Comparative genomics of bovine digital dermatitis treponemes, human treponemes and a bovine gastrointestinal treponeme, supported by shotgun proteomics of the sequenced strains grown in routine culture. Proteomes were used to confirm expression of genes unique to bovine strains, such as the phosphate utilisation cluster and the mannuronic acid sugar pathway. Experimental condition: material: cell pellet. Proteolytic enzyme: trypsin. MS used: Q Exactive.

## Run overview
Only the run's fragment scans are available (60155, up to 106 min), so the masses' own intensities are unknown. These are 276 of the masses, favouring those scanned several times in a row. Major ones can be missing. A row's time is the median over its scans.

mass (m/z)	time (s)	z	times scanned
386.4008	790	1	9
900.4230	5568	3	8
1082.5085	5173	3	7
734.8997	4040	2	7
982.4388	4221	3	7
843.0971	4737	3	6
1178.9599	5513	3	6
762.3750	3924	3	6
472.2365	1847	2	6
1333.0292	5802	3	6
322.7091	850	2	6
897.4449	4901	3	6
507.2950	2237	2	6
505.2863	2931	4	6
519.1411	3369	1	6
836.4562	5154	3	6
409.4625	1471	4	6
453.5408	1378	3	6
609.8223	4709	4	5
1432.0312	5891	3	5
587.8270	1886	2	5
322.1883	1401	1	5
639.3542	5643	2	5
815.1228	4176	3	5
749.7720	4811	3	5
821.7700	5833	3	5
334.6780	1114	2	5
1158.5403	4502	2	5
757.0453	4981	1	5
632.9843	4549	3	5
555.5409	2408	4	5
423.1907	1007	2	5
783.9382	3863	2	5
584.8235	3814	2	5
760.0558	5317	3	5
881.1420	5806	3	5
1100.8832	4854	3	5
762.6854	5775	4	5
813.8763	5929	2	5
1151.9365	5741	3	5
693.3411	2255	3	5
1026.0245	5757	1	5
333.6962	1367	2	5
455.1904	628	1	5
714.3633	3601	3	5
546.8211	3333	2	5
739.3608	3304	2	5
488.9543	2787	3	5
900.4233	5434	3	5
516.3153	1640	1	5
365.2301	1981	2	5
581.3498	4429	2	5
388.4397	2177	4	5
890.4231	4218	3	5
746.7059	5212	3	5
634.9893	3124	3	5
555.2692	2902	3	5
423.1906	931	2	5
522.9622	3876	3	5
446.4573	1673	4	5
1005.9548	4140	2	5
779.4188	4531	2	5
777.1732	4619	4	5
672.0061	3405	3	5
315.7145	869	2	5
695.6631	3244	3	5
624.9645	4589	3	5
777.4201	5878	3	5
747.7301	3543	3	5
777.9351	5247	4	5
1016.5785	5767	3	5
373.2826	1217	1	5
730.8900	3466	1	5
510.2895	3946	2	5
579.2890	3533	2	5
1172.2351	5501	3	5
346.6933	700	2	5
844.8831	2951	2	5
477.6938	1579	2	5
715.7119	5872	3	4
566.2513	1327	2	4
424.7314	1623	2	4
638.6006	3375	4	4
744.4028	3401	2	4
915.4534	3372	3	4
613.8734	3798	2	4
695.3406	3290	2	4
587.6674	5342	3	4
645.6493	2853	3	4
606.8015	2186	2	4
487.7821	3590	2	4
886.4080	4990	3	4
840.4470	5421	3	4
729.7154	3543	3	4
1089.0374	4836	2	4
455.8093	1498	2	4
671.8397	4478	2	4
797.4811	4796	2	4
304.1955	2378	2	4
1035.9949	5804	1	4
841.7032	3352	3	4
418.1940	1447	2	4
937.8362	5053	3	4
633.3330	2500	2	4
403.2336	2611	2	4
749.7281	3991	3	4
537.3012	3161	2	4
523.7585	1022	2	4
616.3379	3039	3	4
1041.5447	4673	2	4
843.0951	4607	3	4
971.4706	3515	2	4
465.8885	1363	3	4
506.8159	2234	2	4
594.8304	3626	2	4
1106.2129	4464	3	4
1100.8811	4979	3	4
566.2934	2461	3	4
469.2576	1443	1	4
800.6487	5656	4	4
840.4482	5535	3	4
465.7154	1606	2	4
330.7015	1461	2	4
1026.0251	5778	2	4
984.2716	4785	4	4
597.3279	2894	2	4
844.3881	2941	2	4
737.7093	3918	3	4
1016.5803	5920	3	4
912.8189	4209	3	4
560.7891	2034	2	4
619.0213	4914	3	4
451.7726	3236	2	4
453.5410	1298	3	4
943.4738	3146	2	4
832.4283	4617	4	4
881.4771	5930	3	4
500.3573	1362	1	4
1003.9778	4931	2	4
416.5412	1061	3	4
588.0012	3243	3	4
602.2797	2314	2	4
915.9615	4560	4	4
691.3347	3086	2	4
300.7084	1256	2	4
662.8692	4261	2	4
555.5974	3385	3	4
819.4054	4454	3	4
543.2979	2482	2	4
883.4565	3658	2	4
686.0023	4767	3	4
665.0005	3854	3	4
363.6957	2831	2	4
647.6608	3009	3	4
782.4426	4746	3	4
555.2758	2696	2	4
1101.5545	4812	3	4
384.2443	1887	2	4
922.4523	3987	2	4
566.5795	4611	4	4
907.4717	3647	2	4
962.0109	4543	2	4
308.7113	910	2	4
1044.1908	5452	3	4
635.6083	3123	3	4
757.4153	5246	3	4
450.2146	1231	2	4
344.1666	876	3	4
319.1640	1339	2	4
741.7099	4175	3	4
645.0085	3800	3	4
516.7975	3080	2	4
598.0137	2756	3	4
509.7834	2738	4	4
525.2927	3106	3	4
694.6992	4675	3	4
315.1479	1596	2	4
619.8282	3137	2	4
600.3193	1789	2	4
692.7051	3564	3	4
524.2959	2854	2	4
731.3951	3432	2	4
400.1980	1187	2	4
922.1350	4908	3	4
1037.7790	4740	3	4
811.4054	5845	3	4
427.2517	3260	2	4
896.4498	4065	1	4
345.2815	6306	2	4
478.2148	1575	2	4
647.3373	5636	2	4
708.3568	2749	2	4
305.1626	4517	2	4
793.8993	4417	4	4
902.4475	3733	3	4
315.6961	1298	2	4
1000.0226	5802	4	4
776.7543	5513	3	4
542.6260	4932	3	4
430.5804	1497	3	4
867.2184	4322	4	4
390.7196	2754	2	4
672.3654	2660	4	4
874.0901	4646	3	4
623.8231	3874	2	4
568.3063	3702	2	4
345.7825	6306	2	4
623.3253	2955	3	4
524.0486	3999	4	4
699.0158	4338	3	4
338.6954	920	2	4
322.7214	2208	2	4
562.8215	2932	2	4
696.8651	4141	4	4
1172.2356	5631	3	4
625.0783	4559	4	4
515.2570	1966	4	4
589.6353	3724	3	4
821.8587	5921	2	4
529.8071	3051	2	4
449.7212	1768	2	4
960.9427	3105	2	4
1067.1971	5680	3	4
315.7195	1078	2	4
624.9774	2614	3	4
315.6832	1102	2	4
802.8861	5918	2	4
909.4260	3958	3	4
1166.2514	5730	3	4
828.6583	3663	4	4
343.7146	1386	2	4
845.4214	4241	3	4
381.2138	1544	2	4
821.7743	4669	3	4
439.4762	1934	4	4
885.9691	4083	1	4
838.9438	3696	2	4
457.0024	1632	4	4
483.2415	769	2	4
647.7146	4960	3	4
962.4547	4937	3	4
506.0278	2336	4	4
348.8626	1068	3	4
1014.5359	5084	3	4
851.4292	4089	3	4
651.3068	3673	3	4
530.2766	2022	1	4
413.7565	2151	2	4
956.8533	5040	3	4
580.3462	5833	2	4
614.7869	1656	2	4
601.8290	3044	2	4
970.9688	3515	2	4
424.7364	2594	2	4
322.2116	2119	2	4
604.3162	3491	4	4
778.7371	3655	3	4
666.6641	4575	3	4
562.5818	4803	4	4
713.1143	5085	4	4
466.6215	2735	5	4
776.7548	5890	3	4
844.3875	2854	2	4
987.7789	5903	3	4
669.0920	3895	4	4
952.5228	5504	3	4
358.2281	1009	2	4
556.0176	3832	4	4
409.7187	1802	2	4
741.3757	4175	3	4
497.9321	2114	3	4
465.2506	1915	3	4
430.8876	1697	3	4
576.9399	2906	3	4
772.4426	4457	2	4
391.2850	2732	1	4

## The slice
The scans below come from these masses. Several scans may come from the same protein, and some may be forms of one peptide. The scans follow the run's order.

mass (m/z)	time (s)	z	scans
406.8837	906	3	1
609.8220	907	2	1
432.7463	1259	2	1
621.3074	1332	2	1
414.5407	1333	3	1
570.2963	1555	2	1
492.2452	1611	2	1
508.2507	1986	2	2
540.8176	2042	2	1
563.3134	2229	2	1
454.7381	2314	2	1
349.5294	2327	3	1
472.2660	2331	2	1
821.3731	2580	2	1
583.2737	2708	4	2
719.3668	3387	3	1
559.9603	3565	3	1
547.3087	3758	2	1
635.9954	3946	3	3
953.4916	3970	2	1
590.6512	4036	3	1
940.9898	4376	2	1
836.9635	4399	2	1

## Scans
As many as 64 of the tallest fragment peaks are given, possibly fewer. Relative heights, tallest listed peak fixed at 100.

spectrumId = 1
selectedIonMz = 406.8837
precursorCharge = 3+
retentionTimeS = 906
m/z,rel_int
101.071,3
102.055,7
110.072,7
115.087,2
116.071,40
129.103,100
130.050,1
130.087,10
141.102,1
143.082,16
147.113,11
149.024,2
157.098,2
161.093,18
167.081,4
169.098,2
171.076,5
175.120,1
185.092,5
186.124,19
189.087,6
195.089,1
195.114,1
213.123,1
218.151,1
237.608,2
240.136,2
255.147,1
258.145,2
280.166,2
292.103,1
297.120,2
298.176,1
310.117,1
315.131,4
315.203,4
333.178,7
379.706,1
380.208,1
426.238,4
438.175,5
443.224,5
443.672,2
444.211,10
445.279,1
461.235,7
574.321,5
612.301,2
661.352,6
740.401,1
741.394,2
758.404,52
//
Identified fragments: [(101.071, "imm Q"), (102.055, "imm E"), (129.103, "y1-H2O"), (130.087, "y1-NH3"), (147.113, "y1"), (161.093, "a2"), (171.076, "b2-H2O"), (189.087, "b2"), (258.145, "y2-H2O"), (280.166, "int. PSI-H2O"), (298.176, "int. PSI"), (315.131, "b4-H2O"), (333.178, "y3"), (379.706, "b8++"), (426.238, "int. PSIQ"), (443.224, "b5-H2O"), (444.211, "b5-NH3"), (461.235, "b5"), (574.321, "y5"), (612.301, "int. PSIQGE"), (661.352, "y6"), (740.401, "b8-H2O"), (758.404, "b8")]
First choice: STSGKPSIQGEK
Match probability: 99%

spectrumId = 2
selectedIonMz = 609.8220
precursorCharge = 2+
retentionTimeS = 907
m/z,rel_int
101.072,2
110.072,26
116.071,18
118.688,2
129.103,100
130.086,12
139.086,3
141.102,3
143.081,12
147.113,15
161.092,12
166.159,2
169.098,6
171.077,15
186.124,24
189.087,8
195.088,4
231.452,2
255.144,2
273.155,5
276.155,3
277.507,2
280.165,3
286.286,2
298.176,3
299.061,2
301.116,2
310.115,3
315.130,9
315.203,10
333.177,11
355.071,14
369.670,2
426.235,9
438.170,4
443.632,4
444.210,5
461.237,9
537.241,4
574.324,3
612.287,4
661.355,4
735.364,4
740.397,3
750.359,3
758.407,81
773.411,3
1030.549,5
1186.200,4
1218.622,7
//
Same neutral mass as scan 1, at another charge and at about the same time. The peaks in common include that scan's b2, b5, b8, y1, y3, y5 and y6.
Identified fragments: [(101.072, "imm Q"), (129.103, "y1-H2O"), (130.086, "y1-NH3"), (147.113, "y1"), (161.092, "a2"), (171.077, "b2-H2O"), (189.087, "b2"), (255.144, "int. SGK-H2O"), (273.155, "int. SGK"), (276.155, "y2"), (280.165, "int. PSI-H2O"), (298.176, "int. PSI"), (315.130, "b4-H2O"), (333.177, "y3"), (426.235, "int. PSIQ"), (444.210, "b5-NH3"), (461.237, "b5"), (574.324, "y5"), (661.355, "y6"), (740.397, "b8-H2O"), (758.407, "b8"), (1030.549, "y10")]
First choice: STSGKPSIQGEK
Match probability: 99%

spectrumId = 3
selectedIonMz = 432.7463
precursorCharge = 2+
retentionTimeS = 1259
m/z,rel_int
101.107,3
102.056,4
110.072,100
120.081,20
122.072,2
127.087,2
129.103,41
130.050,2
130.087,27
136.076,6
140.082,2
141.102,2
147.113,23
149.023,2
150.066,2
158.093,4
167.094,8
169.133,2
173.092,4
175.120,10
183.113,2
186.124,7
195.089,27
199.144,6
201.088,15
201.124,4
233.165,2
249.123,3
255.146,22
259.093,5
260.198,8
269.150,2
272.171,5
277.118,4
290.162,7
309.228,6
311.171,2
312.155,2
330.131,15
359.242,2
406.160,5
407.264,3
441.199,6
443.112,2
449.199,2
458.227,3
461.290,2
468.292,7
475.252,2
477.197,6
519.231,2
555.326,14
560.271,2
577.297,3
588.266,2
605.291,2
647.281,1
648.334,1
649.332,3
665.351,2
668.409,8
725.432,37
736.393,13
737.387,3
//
Identified fragments: [(101.107, "a1"), (102.056, "imm E"), (120.081, "imm F"), (129.103, "y1-H2O"), (130.087, "y1-NH3"), (147.113, "y1"), (183.113, "b2-NH3"), (260.198, "y2"), (311.171, "b3-H2O"), (312.155, "b3-NH3"), (330.131, "int. AEE"), (406.160, "int. EEF"), (407.264, "y3"), (441.199, "b4-NH3"), (458.227, "b4"), (477.197, "int. AEEF"), (577.297, "a5"), (588.266, "b5-NH3"), (605.291, "b5"), (648.334, "y5-NH3"), (665.351, "y5"), (736.393, "y6")]
First choice: KAEEFIK
Match probability: 99%
Probable co-eluting peptide: HGISPVPR/2 at m/z 431.75, with y1 175.120, b2 195.089, y2 272.171, y4 468.292, y5 555.326, y6 668.409, y7 725.432

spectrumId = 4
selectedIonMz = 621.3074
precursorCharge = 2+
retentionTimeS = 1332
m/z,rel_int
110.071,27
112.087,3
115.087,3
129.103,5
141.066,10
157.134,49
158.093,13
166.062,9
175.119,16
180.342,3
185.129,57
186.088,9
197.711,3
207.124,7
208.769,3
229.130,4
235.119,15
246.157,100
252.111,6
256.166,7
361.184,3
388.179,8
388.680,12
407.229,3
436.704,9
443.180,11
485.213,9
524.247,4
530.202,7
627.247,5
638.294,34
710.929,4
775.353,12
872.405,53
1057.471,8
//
Identified fragments: [(110.071, "imm H"), (112.087, "imm R-NH3"), (157.134, "a2"), (158.093, "y1-NH3"), (175.119, "y1"), (185.129, "b2"), (186.088, "int. AN"), (207.124, "int. PH-CO"), (229.130, "y2-NH3"), (235.119, "int. PH"), (246.157, "y2"), (252.111, "int. HN"), (256.166, "b3"), (361.184, "y3"), (388.179, "y6++"), (436.704, "y7++"), (485.213, "y8-NH3++"), (524.247, "y4"), (530.202, "int. HNYD"), (638.294, "y5"), (775.353, "y6"), (872.405, "y7")]
First choice: ALANPHNYDAR
Match probability: 99%

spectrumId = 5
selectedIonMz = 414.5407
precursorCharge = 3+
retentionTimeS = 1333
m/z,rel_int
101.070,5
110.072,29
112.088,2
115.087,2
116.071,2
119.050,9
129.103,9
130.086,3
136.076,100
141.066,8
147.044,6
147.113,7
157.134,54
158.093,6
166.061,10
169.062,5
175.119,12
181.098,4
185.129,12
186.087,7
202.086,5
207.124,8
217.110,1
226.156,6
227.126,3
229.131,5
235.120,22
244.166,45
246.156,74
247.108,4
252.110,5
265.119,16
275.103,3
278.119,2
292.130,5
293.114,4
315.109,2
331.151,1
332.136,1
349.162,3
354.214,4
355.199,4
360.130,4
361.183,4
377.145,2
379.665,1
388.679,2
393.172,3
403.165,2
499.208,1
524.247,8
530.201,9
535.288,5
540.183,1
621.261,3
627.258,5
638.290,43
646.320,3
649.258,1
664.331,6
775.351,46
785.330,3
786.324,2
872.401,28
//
Same neutral mass as scan 4, at another charge and at about the same time. Recurring here: that scan's b2, y1, y2, y3, y4, y5, y6 and y7.
Identified fragments: [(110.072, "imm H"), (112.088, "imm R-NH3"), (136.076, "imm Y"), (157.134, "a2"), (158.093, "y1-NH3"), (175.119, "y1"), (181.098, "y3++"), (185.129, "b2"), (186.087, "int. AN"), (207.124, "int. PH-CO"), (229.131, "y2-NH3"), (235.120, "int. PH"), (246.156, "y2"), (252.110, "int. HN"), (349.162, "int. NPH"), (361.183, "y3"), (379.665, "y6-NH3++"), (524.247, "y4"), (530.201, "int. HNYD"), (621.261, "y5-NH3"), (638.290, "y5"), (775.351, "y6"), (872.401, "y7")]
First choice: ALANPHNYDAR
Match probability: 99%

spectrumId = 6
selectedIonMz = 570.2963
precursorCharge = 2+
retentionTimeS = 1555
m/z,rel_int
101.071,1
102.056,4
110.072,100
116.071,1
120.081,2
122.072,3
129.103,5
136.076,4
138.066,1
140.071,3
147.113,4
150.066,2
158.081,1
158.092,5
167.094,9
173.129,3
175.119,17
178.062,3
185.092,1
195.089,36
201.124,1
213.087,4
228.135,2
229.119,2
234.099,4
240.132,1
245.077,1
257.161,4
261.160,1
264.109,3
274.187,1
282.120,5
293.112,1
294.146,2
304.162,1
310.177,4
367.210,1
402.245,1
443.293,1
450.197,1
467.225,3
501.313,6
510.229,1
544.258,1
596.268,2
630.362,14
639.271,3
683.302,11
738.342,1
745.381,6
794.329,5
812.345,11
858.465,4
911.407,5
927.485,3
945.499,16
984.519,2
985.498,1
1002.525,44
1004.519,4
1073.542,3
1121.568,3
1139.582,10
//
Identified fragments: [(101.071, "imm Q"), (102.056, "imm E"), (110.072, "imm H"), (158.092, "y1-NH3"), (167.094, "a2"), (173.129, "int. SL-CO"), (175.119, "y1"), (195.089, "b2"), (201.124, "int. SL"), (228.135, "int. VQ"), (229.119, "int. LD"), (245.077, "int. DE"), (257.161, "y2-NH3"), (264.109, "b3-H2O"), (274.187, "y2"), (282.120, "b3"), (402.245, "y3"), (501.313, "y4"), (510.229, "b5"), (630.362, "y5"), (639.271, "b6"), (738.342, "b7"), (745.381, "y6"), (858.465, "y7"), (927.485, "y8-H2O"), (945.499, "y8"), (984.519, "y9-H2O"), (985.498, "y9-NH3"), (1002.525, "y9"), (1139.582, "precursor")]
First choice: HGSLDEVQVR
Match probability: 99%
Probable co-eluting peptide: ETVESEYER/2 at m/z 571.26, with y2 304.162, y3 467.225, y4 596.268, y5 683.302, y6 812.345, y7 911.407

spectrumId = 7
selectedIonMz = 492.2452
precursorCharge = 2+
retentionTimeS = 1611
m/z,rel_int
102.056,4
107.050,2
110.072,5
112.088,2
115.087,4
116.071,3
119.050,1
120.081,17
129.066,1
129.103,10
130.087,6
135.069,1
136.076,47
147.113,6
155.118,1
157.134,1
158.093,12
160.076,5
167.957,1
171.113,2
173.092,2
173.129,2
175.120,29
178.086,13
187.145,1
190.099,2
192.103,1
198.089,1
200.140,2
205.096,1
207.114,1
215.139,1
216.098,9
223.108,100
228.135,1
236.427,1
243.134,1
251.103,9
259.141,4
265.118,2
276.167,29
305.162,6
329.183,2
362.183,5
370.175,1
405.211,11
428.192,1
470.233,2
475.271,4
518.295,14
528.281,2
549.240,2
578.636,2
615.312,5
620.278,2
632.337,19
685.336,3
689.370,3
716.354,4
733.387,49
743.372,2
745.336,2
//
Identified fragments: [(102.056, "imm E"), (112.088, "imm R-NH3"), (136.076, "imm Y"), (158.093, "y1-NH3"), (175.120, "y1"), (198.089, "int. TN-H2O"), (200.140, "int. NL-CO"), (215.139, "int. LE-CO"), (216.098, "int. TN"), (223.108, "a2"), (228.135, "int. NL"), (243.134, "int. LE"), (251.103, "b2"), (259.141, "y2-NH3"), (265.118, "int. YT"), (276.167, "y2"), (329.183, "int. TNL"), (405.211, "y3"), (518.295, "y4"), (615.312, "y5-NH3"), (632.337, "y5"), (716.354, "y6-NH3"), (733.387, "y6")]
First choice: SYTNLETR
Match probability: 99%

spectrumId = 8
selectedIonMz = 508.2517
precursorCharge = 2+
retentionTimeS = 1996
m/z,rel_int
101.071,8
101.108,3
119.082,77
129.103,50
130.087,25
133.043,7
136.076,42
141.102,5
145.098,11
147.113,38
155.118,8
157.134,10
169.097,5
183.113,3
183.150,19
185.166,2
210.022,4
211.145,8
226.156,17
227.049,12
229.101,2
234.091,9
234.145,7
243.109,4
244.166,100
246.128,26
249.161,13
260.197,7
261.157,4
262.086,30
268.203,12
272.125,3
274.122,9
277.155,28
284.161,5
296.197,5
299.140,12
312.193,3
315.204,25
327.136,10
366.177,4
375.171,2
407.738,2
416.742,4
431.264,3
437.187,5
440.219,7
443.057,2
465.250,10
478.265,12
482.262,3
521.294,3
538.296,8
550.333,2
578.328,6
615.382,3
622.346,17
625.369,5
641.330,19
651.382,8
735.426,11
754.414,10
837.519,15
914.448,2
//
Identified fragments: [(101.108, "imm K"), (129.103, "y1-H2O"), (130.087, "y1-NH3"), (133.043, "imm C(cam)"), (136.076, "imm Y"), (147.113, "y1"), (226.156, "y2-H2O"), (234.091, "a2"), (244.166, "y2"), (262.086, "b2"), (315.204, "y3"), (375.171, "b3"), (437.187, "int. C(+57.02)IY"), (440.219, "int. IYY"), (478.265, "y4"), (641.330, "y5"), (754.414, "y6"), (914.448, "y7")]
First choice: TC(+57.02)IYYAPK
Match probability: 99%

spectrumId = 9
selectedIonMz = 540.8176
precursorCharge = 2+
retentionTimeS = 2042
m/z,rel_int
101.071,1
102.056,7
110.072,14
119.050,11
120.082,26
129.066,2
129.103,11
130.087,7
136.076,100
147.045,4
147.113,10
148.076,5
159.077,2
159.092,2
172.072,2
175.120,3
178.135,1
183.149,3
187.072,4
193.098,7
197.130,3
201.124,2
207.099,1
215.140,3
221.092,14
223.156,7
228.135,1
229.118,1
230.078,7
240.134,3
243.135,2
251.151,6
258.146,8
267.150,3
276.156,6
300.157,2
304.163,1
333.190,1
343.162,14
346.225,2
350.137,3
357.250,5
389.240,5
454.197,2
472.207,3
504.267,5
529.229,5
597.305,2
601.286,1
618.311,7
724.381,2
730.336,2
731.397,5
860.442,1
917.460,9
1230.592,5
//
Identified fragments: [(101.071, "imm Q"), (110.072, "imm H"), (129.103, "y1-H2O"), (130.087, "y1-NH3"), (147.113, "y1"), (223.156, "a2"), (251.151, "b2"), (346.225, "b3-H2O"), (357.250, "y3"), (724.381, "b6")]
First choice: HLLMTQPIK
Match probability: 90%
Probable co-eluting peptide: YGEINDIEK/2 at m/z 540.77, with b2 221.092, y2 276.156, b3 350.137, y3 389.240, y4 504.267, y5 618.311, y6 731.397, y7 860.442, y8 917.460

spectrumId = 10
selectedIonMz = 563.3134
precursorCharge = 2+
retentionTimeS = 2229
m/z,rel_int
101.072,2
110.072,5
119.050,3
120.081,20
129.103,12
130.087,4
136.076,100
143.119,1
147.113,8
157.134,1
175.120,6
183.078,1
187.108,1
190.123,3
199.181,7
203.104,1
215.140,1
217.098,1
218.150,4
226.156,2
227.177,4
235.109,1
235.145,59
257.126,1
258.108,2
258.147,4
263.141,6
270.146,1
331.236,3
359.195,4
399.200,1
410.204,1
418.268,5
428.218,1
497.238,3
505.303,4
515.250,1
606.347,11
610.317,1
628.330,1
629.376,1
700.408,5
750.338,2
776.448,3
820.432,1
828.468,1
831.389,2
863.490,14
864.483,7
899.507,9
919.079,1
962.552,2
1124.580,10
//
Identified fragments: [(129.103, "y1-H2O"), (130.087, "y1-NH3"), (136.076, "imm Y"), (147.113, "y1"), (187.108, "int. VS"), (215.140, "int. IT"), (218.150, "y2"), (235.145, "a2"), (258.147, "int. SGI"), (263.141, "b2"), (331.236, "y3"), (359.195, "int. SGIT"), (418.268, "y4"), (505.303, "y5"), (606.347, "y6"), (776.448, "y8"), (863.490, "y9"), (962.552, "y10")]
First choice: YVSGITSSLAK
Match probability: 99%

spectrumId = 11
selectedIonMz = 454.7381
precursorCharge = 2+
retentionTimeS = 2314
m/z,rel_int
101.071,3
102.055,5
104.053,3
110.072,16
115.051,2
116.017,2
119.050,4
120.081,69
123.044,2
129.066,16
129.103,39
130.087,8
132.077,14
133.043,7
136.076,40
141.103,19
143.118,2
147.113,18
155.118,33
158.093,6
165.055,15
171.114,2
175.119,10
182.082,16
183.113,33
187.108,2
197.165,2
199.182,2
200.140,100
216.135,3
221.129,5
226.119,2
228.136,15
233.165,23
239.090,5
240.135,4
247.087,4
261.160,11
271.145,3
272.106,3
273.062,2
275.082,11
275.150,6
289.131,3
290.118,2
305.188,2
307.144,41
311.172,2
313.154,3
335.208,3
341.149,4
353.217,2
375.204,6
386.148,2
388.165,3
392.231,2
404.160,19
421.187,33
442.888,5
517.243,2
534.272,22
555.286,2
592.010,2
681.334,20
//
Identified fragments: [(120.081, "imm F"), (129.103, "y1-H2O"), (130.087, "y1-NH3"), (133.043, "imm C(cam)"), (147.113, "y1"), (200.140, "a2"), (228.136, "b2"), (233.165, "int. IF-CO"), (247.087, "int. NC(+57.02)-CO"), (261.160, "int. IF"), (275.082, "int. NC(+57.02)"), (289.131, "y2-H2O"), (290.118, "y2-NH3"), (307.144, "y2"), (375.204, "b3"), (388.165, "int. LNC(+57.02)"), (404.160, "y3-NH3"), (421.187, "y3"), (517.243, "y4-NH3"), (534.272, "y4"), (681.334, "y5")]
First choice: NIFLNC(+57.02)K
Match probability: 99%

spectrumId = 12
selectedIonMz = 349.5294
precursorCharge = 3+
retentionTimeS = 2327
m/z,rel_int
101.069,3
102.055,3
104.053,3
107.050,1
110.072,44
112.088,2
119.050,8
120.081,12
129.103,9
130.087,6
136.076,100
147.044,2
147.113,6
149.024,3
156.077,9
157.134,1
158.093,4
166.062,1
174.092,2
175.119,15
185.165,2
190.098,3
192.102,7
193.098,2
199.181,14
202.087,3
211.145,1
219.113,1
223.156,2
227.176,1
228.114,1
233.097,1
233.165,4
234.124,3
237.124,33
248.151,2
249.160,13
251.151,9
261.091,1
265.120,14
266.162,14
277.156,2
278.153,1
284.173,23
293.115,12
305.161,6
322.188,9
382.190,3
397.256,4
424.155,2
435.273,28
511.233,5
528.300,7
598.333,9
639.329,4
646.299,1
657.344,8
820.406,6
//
Identified fragments: [(102.055, "imm E"), (104.053, "imm M"), (110.072, "imm H"), (129.103, "y1-H2O"), (130.087, "y1-NH3"), (136.076, "imm Y"), (147.113, "y1"), (199.181, "a2"), (223.156, "int. LH-CO"), (227.176, "b2"), (233.097, "int. EM-CO"), (249.160, "int. IY-CO"), (251.151, "int. LH"), (261.091, "int. EM"), (265.120, "int. YE-CO"), (266.162, "y2-H2O"), (277.156, "int. IY"), (284.173, "y2"), (293.115, "int. YE"), (382.190, "int. MLH"), (397.256, "y3"), (424.155, "int. YEM"), (511.233, "int. EMLH"), (528.300, "y4"), (639.329, "y5-H2O"), (657.344, "y5"), (820.406, "y6")]
First choice: IIYEMLHK
Match probability: 99%

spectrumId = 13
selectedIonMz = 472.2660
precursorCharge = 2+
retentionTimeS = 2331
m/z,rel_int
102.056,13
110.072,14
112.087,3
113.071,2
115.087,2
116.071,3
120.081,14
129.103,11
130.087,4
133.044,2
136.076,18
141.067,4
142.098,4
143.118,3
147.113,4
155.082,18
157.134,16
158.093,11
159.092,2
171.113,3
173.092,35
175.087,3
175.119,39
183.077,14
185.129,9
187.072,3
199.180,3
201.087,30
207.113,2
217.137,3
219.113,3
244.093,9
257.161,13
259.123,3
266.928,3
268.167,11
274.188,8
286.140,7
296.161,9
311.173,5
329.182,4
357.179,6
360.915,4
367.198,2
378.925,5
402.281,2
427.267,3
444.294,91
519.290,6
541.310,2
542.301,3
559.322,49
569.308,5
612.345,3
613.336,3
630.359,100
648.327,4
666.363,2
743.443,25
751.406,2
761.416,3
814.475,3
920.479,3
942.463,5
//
Identified fragments: [(102.056, "a1"), (112.087, "imm R-NH3"), (143.118, "int. GL-CO"), (157.134, "int. AI-CO"), (158.093, "y1-NH3"), (171.113, "int. GL"), (173.092, "a2"), (175.119, "y1"), (183.077, "b2-H2O"), (185.129, "int. AI"), (187.072, "int. AD"), (201.087, "b2"), (244.093, "int. ADG"), (257.161, "y2-NH3"), (274.188, "y2"), (286.140, "int. DGL"), (296.161, "b3-H2O"), (357.179, "int. IADG"), (367.198, "b4-H2O"), (427.267, "y4-NH3"), (444.294, "y4"), (541.310, "y5-H2O"), (559.322, "y5"), (612.345, "y6-H2O"), (613.336, "y6-NH3"), (630.359, "y6"), (743.443, "y7"), (751.406, "b8-H2O"), (814.475, "y8")]
First choice: EAIADGLVR
Match probability: 50%
Competing matches: EAIADGIVR (confidence 50%)
Leucine and isoleucine cannot be told apart here.

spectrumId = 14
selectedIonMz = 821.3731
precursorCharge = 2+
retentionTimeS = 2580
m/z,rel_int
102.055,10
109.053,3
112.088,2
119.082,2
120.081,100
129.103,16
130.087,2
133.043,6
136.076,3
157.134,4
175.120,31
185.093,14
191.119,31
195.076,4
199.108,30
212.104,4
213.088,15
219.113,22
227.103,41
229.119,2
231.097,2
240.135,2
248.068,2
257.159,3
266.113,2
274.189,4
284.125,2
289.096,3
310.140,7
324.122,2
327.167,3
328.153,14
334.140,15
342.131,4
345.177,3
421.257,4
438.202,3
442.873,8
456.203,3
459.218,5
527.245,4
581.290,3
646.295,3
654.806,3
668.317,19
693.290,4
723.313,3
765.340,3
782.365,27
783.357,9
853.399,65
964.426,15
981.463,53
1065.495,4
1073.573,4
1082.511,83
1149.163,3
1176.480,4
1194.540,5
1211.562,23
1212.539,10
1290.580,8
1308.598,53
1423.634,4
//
Identified fragments: [(102.055, "imm E"), (112.088, "imm R-NH3"), (120.081, "imm F"), (133.043, "imm C(cam)"), (175.120, "y1"), (185.093, "int. DP-CO"), (191.119, "a2"), (199.108, "int. PE-CO"), (213.088, "int. DP"), (219.113, "b2"), (227.103, "int. PE"), (231.097, "int. ET"), (257.159, "y2-NH3"), (274.189, "y2"), (284.125, "int. ADP"), (310.140, "int. PET-H2O"), (324.122, "int. DPE-H2O"), (328.153, "int. PET"), (334.140, "b3"), (342.131, "int. DPE"), (421.257, "y3"), (527.245, "int. PETQA"), (581.290, "y4"), (646.295, "y11-NH3++"), (654.806, "y11++"), (668.317, "y5"), (765.340, "y6-NH3"), (782.365, "y6"), (853.399, "y7"), (964.426, "y8-NH3"), (981.463, "y8"), (1065.495, "y9-NH3"), (1082.511, "y9"), (1211.562, "y10"), (1290.580, "y11-H2O"), (1308.598, "y11"), (1423.634, "y12")]
First choice: FADPETQANSC(+57.02)FVR
Match probability: 99%

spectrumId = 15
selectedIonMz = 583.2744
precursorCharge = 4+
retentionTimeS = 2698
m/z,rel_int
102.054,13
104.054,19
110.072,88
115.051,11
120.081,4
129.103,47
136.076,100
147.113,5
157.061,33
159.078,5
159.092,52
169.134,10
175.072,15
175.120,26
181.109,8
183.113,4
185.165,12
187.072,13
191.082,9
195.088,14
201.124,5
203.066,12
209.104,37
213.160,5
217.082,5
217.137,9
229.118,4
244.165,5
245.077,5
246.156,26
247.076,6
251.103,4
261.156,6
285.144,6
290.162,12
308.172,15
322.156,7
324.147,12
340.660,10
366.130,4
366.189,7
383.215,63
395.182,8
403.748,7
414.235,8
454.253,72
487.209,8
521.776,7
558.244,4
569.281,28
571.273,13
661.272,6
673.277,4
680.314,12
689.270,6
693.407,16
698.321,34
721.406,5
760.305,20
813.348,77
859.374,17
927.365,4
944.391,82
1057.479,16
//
Identified fragments: none made
First choice: unassigned

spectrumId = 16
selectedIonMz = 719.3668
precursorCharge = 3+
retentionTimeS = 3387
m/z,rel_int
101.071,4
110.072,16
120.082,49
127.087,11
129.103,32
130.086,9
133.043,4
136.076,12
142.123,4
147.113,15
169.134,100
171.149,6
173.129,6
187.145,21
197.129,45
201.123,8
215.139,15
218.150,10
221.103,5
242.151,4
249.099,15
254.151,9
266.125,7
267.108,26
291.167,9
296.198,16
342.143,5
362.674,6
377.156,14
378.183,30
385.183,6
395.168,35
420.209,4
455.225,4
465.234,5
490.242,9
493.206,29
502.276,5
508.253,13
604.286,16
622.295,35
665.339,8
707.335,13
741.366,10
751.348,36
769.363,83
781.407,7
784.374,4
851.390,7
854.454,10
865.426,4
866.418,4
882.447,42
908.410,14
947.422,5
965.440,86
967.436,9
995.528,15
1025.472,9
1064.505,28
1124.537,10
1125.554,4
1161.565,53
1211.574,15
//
Identified fragments: [(101.071, "imm Q"), (110.072, "imm H"), (120.082, "imm F"), (129.103, "y1-H2O"), (130.086, "y1-NH3"), (133.043, "imm C(cam)"), (147.113, "y1"), (169.134, "int. PV-CO"), (197.129, "int. PV"), (201.123, "y2-NH3"), (218.150, "y2"), (242.151, "int. QL"), (249.099, "b2-H2O"), (254.151, "int. PVG"), (266.125, "int. HQ"), (267.108, "b2"), (377.156, "b3-H2O"), (378.183, "y3"), (385.183, "b6++"), (395.168, "b3"), (455.225, "int. PVGGGS"), (490.242, "b4-H2O"), (493.206, "y4"), (508.253, "b4"), (604.286, "b5-H2O"), (622.295, "b5"), (707.335, "y6"), (741.366, "a6"), (751.348, "b6-H2O"), (769.363, "b6"), (851.390, "y8"), (854.454, "a7"), (865.426, "b7-NH3"), (882.447, "b7"), (908.410, "y9"), (947.422, "y10-H2O"), (965.440, "y10"), (995.528, "b8"), (1064.505, "y11"), (1161.565, "y12")]
First choice: EHQLNFILPVGGGSTIDC(+57.02)AK
Match probability: 99%
Probable co-eluting peptide: LTVVEDFTIESGK/2 at m/z 719.38, with b2 215.139, y3 291.167, y4 420.209, y7 781.407, y9 1025.472

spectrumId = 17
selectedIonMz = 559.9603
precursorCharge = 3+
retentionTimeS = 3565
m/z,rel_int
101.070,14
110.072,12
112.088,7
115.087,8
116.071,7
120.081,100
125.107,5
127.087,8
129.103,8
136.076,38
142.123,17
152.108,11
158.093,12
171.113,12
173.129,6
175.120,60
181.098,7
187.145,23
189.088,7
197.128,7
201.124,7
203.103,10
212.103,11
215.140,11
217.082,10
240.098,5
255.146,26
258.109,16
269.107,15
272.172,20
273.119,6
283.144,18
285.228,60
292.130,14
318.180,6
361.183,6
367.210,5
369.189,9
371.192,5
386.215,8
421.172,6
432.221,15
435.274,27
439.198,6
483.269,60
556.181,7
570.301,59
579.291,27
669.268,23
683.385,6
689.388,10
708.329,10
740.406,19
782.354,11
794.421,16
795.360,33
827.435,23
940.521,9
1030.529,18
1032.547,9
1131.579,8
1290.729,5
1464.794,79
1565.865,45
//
Identified fragments: [(101.070, "imm Q"), (112.088, "imm R-NH3"), (120.081, "imm F"), (136.076, "imm Y"), (158.093, "y1-NH3"), (171.113, "b2"), (175.120, "y1"), (255.146, "y2-NH3"), (272.172, "y2"), (318.180, "b3"), (369.189, "y3-NH3"), (371.192, "int. QEL"), (386.215, "y3"), (421.172, "int. YQE"), (439.198, "int. FYQ"), (483.269, "y4"), (570.301, "y5"), (683.385, "y6"), (740.406, "y7"), (827.435, "y8"), (940.521, "y9")]
First choice: GIFYQELSGISPNPR
Match probability: 99%
Probable co-eluting peptide: LTSSLQVRPFDFIR/3 at m/z 560.32, with b2 215.140, y3 435.274, y6 794.421, y10 1290.729, y12 1464.794

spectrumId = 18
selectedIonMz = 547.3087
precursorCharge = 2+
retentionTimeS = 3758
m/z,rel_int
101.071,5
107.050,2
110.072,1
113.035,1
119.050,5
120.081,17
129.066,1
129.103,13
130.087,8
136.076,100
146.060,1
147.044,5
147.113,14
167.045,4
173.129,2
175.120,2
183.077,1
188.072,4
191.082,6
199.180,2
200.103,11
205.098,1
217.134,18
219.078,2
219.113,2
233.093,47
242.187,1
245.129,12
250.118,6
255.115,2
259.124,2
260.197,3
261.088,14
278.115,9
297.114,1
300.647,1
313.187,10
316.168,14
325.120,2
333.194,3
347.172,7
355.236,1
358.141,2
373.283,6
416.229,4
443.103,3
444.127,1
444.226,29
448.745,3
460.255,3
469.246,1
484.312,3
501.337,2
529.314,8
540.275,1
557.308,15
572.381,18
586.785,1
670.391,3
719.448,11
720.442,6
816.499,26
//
Identified fragments: [(101.071, "imm Q"), (120.081, "imm F"), (129.103, "y1-H2O"), (130.087, "y1-NH3"), (136.076, "imm Y"), (147.113, "y1"), (200.103, "int. AQ"), (217.134, "int. PF-CO"), (219.113, "int. FA"), (242.187, "y2-H2O"), (245.129, "int. PF"), (250.118, "a2"), (260.197, "y2"), (261.088, "b2-NH3"), (278.115, "b2"), (313.187, "int. AQL"), (316.168, "int. PFA"), (347.172, "a3"), (355.236, "int. QLL"), (358.141, "b3-NH3"), (373.283, "y3"), (444.226, "int. PFAQ"), (460.255, "int. FAQL"), (484.312, "y4-NH3"), (501.337, "y4"), (557.308, "int. PFAQL"), (572.381, "y5"), (670.391, "int. PFAQLL"), (719.448, "y6"), (816.499, "y7")]
First choice: YNPFAQLLK
Match probability: 99%

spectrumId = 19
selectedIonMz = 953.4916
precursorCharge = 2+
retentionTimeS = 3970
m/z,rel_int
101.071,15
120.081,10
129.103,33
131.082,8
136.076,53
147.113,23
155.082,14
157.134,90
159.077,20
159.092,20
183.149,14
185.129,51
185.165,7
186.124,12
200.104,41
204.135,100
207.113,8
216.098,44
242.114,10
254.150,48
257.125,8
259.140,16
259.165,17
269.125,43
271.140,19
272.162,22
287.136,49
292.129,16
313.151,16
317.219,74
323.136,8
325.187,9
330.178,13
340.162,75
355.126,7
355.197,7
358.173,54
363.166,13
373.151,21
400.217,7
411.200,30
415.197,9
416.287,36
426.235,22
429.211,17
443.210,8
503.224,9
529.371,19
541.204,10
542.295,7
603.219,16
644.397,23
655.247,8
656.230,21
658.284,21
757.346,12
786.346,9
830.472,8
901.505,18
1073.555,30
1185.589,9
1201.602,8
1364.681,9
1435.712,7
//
Identified fragments: [(101.071, "imm Q"), (129.103, "y1-H2O"), (131.082, "int. SA-CO"), (136.076, "imm Y"), (147.113, "y1"), (157.134, "a2"), (159.077, "int. SA"), (159.092, "imm W"), (185.129, "b2"), (186.124, "y2-H2O"), (200.104, "int. AGA"), (204.135, "y2"), (216.098, "int. SAG"), (254.150, "b3-H2O"), (271.140, "int. AGAA"), (272.162, "b3"), (287.136, "int. SAGA"), (292.129, "int. YQ"), (317.219, "y3"), (325.187, "b4-H2O"), (363.166, "int. AYQ"), (373.151, "int. DAW"), (400.217, "b5"), (415.197, "int. WDL"), (416.287, "y4"), (529.371, "y5"), (542.295, "b7"), (644.397, "y6"), (830.472, "y7"), (901.505, "y8"), (1073.555, "y10"), (1201.602, "y11"), (1364.681, "y12"), (1435.712, "y13")]
First choice: AISAGAAYQGDAWDLVIGK
Match probability: 99%

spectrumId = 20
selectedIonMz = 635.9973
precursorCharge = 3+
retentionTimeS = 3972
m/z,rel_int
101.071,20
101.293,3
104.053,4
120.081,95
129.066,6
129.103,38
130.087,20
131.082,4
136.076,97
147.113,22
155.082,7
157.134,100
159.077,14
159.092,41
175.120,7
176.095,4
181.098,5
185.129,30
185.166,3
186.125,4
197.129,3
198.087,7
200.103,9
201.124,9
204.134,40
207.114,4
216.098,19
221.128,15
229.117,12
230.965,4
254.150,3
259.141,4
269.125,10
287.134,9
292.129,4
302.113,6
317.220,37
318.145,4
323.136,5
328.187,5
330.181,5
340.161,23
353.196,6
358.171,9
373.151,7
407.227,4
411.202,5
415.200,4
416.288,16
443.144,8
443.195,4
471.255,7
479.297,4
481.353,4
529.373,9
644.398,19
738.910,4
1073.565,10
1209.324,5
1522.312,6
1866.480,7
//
Same neutral mass as scan 19, in a different charge state and at about the same time. Shared peaks include that scan's b2, y1, y2, y3, y4, y5, y6 and y10.
Identified fragments: [(101.071, "imm Q"), (129.066, "int. AG"), (129.103, "y1-H2O"), (130.087, "y1-NH3"), (131.082, "int. SA-CO"), (136.076, "imm Y"), (147.113, "y1"), (157.134, "a2"), (159.077, "int. SA"), (159.092, "imm W"), (185.129, "b2"), (186.125, "y2-H2O"), (198.087, "int. SAG-H2O"), (200.103, "int. AGA"), (201.124, "int. IS"), (204.134, "y2"), (216.098, "int. SAG"), (229.117, "int. DL"), (254.150, "b3-H2O"), (287.134, "int. SAGA"), (292.129, "int. YQ"), (302.113, "int. WD"), (317.220, "y3"), (328.187, "int. DLV"), (373.151, "int. DAW"), (407.227, "y7-NH3++"), (415.200, "int. WDL"), (416.288, "y4"), (471.255, "b6"), (529.373, "y5"), (644.398, "y6"), (1073.565, "y10")]
First choice: AISAGAAYQGDAWDLVIGK
Match probability: 99%

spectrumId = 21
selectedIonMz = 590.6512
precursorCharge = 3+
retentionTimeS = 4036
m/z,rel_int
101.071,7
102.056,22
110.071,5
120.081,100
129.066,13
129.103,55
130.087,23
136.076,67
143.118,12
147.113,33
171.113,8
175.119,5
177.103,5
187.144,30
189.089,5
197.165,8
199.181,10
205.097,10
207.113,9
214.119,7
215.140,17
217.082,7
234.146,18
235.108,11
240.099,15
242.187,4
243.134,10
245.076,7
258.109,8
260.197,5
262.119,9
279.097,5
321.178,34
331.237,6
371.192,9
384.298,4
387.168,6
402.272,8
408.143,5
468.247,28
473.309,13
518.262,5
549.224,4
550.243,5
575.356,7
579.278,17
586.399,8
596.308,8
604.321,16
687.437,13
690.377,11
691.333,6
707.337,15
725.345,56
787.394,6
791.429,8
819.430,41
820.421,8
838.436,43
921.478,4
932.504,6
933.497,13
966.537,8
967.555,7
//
Identified fragments: [(101.071, "imm Q"), (102.056, "imm E"), (120.081, "imm F"), (129.103, "y1-H2O"), (130.087, "y1-NH3"), (136.076, "imm Y"), (143.118, "int. IG-CO"), (147.113, "y1"), (171.113, "int. IG"), (207.113, "int. FS-CO"), (215.140, "int. EI-CO"), (217.082, "int. DE-CO"), (234.146, "y2"), (235.108, "int. FS"), (240.099, "int. EQ-H2O"), (242.187, "b2"), (243.134, "int. EI"), (245.076, "int. DE"), (258.109, "int. EQ"), (279.097, "int. YD"), (321.178, "y3"), (371.192, "int. IEQ"), (408.143, "int. YDE"), (468.247, "y4"), (518.262, "int. IEQF"), (575.356, "b5"), (579.278, "y5-NH3"), (596.308, "y5"), (690.377, "b6"), (707.337, "y6-H2O"), (725.345, "y6"), (791.429, "a7"), (819.430, "b7"), (820.421, "y7-H2O"), (838.436, "y7"), (932.504, "b8"), (933.497, "y8-H2O")]
First choice: KIGLYDEIIEQFSSK
Match probability: 99%
Probable co-eluting peptide: FGGADTLATSYTLAAALK/3 at m/z 590.98, with b2 205.097, y2 260.197, b3 262.119, y3 331.237, y4 402.272, y5 473.309, y6 586.399

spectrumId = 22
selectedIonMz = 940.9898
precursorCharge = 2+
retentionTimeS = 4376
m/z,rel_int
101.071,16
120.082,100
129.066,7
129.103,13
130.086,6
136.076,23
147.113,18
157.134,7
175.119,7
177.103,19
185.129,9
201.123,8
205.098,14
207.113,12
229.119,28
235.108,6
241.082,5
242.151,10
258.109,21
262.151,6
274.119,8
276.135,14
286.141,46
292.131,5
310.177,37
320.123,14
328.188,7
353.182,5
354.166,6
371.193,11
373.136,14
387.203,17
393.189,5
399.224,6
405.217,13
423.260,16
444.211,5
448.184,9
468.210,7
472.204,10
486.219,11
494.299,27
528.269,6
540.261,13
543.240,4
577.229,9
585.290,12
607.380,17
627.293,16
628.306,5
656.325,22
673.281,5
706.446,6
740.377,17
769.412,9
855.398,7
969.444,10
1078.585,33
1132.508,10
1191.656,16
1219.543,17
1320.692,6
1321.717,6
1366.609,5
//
Identified fragments: [(101.071, "imm Q"), (120.082, "imm F"), (129.066, "int. GA"), (129.103, "y1-H2O"), (130.086, "y1-NH3"), (136.076, "imm Y"), (147.113, "y1"), (157.134, "int. LA-CO"), (177.103, "int. GF-CO"), (185.129, "int. LA"), (201.123, "a2"), (205.098, "int. GF"), (229.119, "b2"), (242.151, "int. LGA"), (258.109, "int. QE"), (276.135, "int. FQ"), (286.141, "b3"), (310.177, "y2"), (320.123, "int. DGF"), (328.188, "int. DVL"), (353.182, "int. QEL-H2O"), (371.193, "int. QEL"), (373.136, "int. GAED"), (399.224, "int. DVLA"), (423.260, "y3"), (448.184, "int. DGFQ"), (494.299, "y4"), (607.380, "y5"), (673.281, "b6-NH3"), (706.446, "y6"), (1078.585, "y10"), (1191.656, "y11"), (1320.692, "y12")]
First choice: IDGFQELGAEDVLAIYK
Match probability: 99%

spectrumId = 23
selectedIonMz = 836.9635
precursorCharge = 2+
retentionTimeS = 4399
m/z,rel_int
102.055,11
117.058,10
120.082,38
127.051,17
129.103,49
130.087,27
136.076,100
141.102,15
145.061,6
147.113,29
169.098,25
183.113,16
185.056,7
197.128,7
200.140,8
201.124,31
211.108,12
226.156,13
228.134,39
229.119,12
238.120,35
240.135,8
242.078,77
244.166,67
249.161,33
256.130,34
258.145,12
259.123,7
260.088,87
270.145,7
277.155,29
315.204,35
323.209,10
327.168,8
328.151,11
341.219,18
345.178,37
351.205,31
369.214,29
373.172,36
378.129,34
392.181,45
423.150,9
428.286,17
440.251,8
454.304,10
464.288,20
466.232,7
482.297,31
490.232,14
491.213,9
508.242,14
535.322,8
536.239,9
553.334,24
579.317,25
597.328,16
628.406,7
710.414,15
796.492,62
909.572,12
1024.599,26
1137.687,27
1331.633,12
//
Identified fragments: [(127.051, "b2-H2O"), (129.103, "y1-H2O"), (130.087, "y1-NH3"), (136.076, "imm Y"), (141.102, "int. PA-CO"), (145.061, "b2"), (147.113, "y1"), (169.098, "int. PA"), (183.113, "int. SI-H2O"), (201.124, "int. SI"), (226.156, "y2-H2O"), (229.119, "int. DL"), (238.120, "int. PAS-H2O"), (242.078, "b3-H2O"), (244.166, "y2"), (249.161, "int. LY-CO"), (256.130, "int. PAS"), (260.088, "b3"), (277.155, "int. LY"), (315.204, "y3"), (345.178, "a4"), (369.214, "int. LPAS"), (373.172, "b4"), (392.181, "int. DLY"), (428.286, "y4"), (482.297, "int. PASIL"), (508.242, "a5"), (536.239, "b5"), (553.334, "int. PASILA"), (628.406, "y6"), (796.492, "y8"), (909.572, "y9"), (1024.599, "y10"), (1137.687, "y11")]
First choice: GSDLYLDLPASILAPK
Match probability: 99%

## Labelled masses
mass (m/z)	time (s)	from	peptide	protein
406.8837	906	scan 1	STSGKPSIQGEK	RNA-binding transcriptional accessory protein (A0A0B7GXM5)
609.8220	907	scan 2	STSGKPSIQGEK	RNA-binding transcriptional accessory protein (A0A0B7GXM5)
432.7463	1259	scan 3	KAEEFIK	RNA-binding transcriptional accessory protein (A0A0B7GXM5)
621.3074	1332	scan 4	ALANPHNYDAR	bdhA
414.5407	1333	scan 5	ALANPHNYDAR	bdhA
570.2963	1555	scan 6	HGSLDEVQVR	RNA-binding transcriptional accessory protein (A0A0B7GXM5)
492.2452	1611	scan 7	SYTNLETR	RNA-binding transcriptional accessory protein (A0A0B7GXM5)
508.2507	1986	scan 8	TC(+57.02)IYYAPK	bdhA
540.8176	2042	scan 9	HLLMTQPIK	RNA-binding transcriptional accessory protein (A0A0B7GXM5)
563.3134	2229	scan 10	YVSGITSSLAK	RNA-binding transcriptional accessory protein (A0A0B7GXM5)
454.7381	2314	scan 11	NIFLNC(+57.02)K	GerMN domain-containing protein (A0A0B7H1V5)
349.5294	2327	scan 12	IIYEMLHK	RNA-binding transcriptional accessory protein (A0A0B7GXM5)
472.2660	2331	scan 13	EAIADGLVR (I or L uncertain)	RNA-binding transcriptional accessory protein (A0A0B7GXM5)
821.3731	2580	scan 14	FADPETQANSC(+57.02)FVR	GerMN domain-containing protein (A0A0B7H1V5)
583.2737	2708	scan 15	not assigned	-
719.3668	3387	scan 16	EHQLNFILPVGGGSTIDC(+57.02)AK	bdhA
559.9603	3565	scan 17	GIFYQELSGISPNPR	bdhA
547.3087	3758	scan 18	YNPFAQLLK	RNA-binding transcriptional accessory protein (A0A0B7GXM5)
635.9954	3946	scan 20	AISAGAAYQGDAWDLVIGK	bdhA
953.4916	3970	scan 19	AISAGAAYQGDAWDLVIGK	bdhA
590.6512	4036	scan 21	KIGLYDEIIEQFSSK	bdhA
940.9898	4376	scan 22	IDGFQELGAEDVLAIYK	bdhA
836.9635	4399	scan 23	GSDLYLDLPASILAPK	GerMN domain-containing protein (A0A0B7H1V5)

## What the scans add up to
- Scans 1, 2, 3, 6, 7, 9, 10, 12, 13 and 18: 9 peptides of RNA-binding transcriptional accessory protein (FUT82_00330, A0A0B7GXM5, Treponema phagedenis). These scans cover residues 57-66, 74-81, 153-159, 281-289, 321-329, 509-519, 579-586, 747-758 and 790-798 of its 800 residues.
- Scans 4, 5, 8, 16, 17, 19, 20, 21 and 22: 7 peptides of Iron-containing alcohol dehydrogenase (bdhA, A0A0B7GZQ6, Treponema phagedenis). These scans cover residues 44-73, 86-124, 223-241 and 369-385 of its 388 residues.
- Scans 11, 14 and 23: 3 peptides of GerMN domain-containing protein (FUT82_12800, A0A0B7H1V5, Treponema phagedenis). These scans cover residues 82-111 and 127-133 of its 156 residues.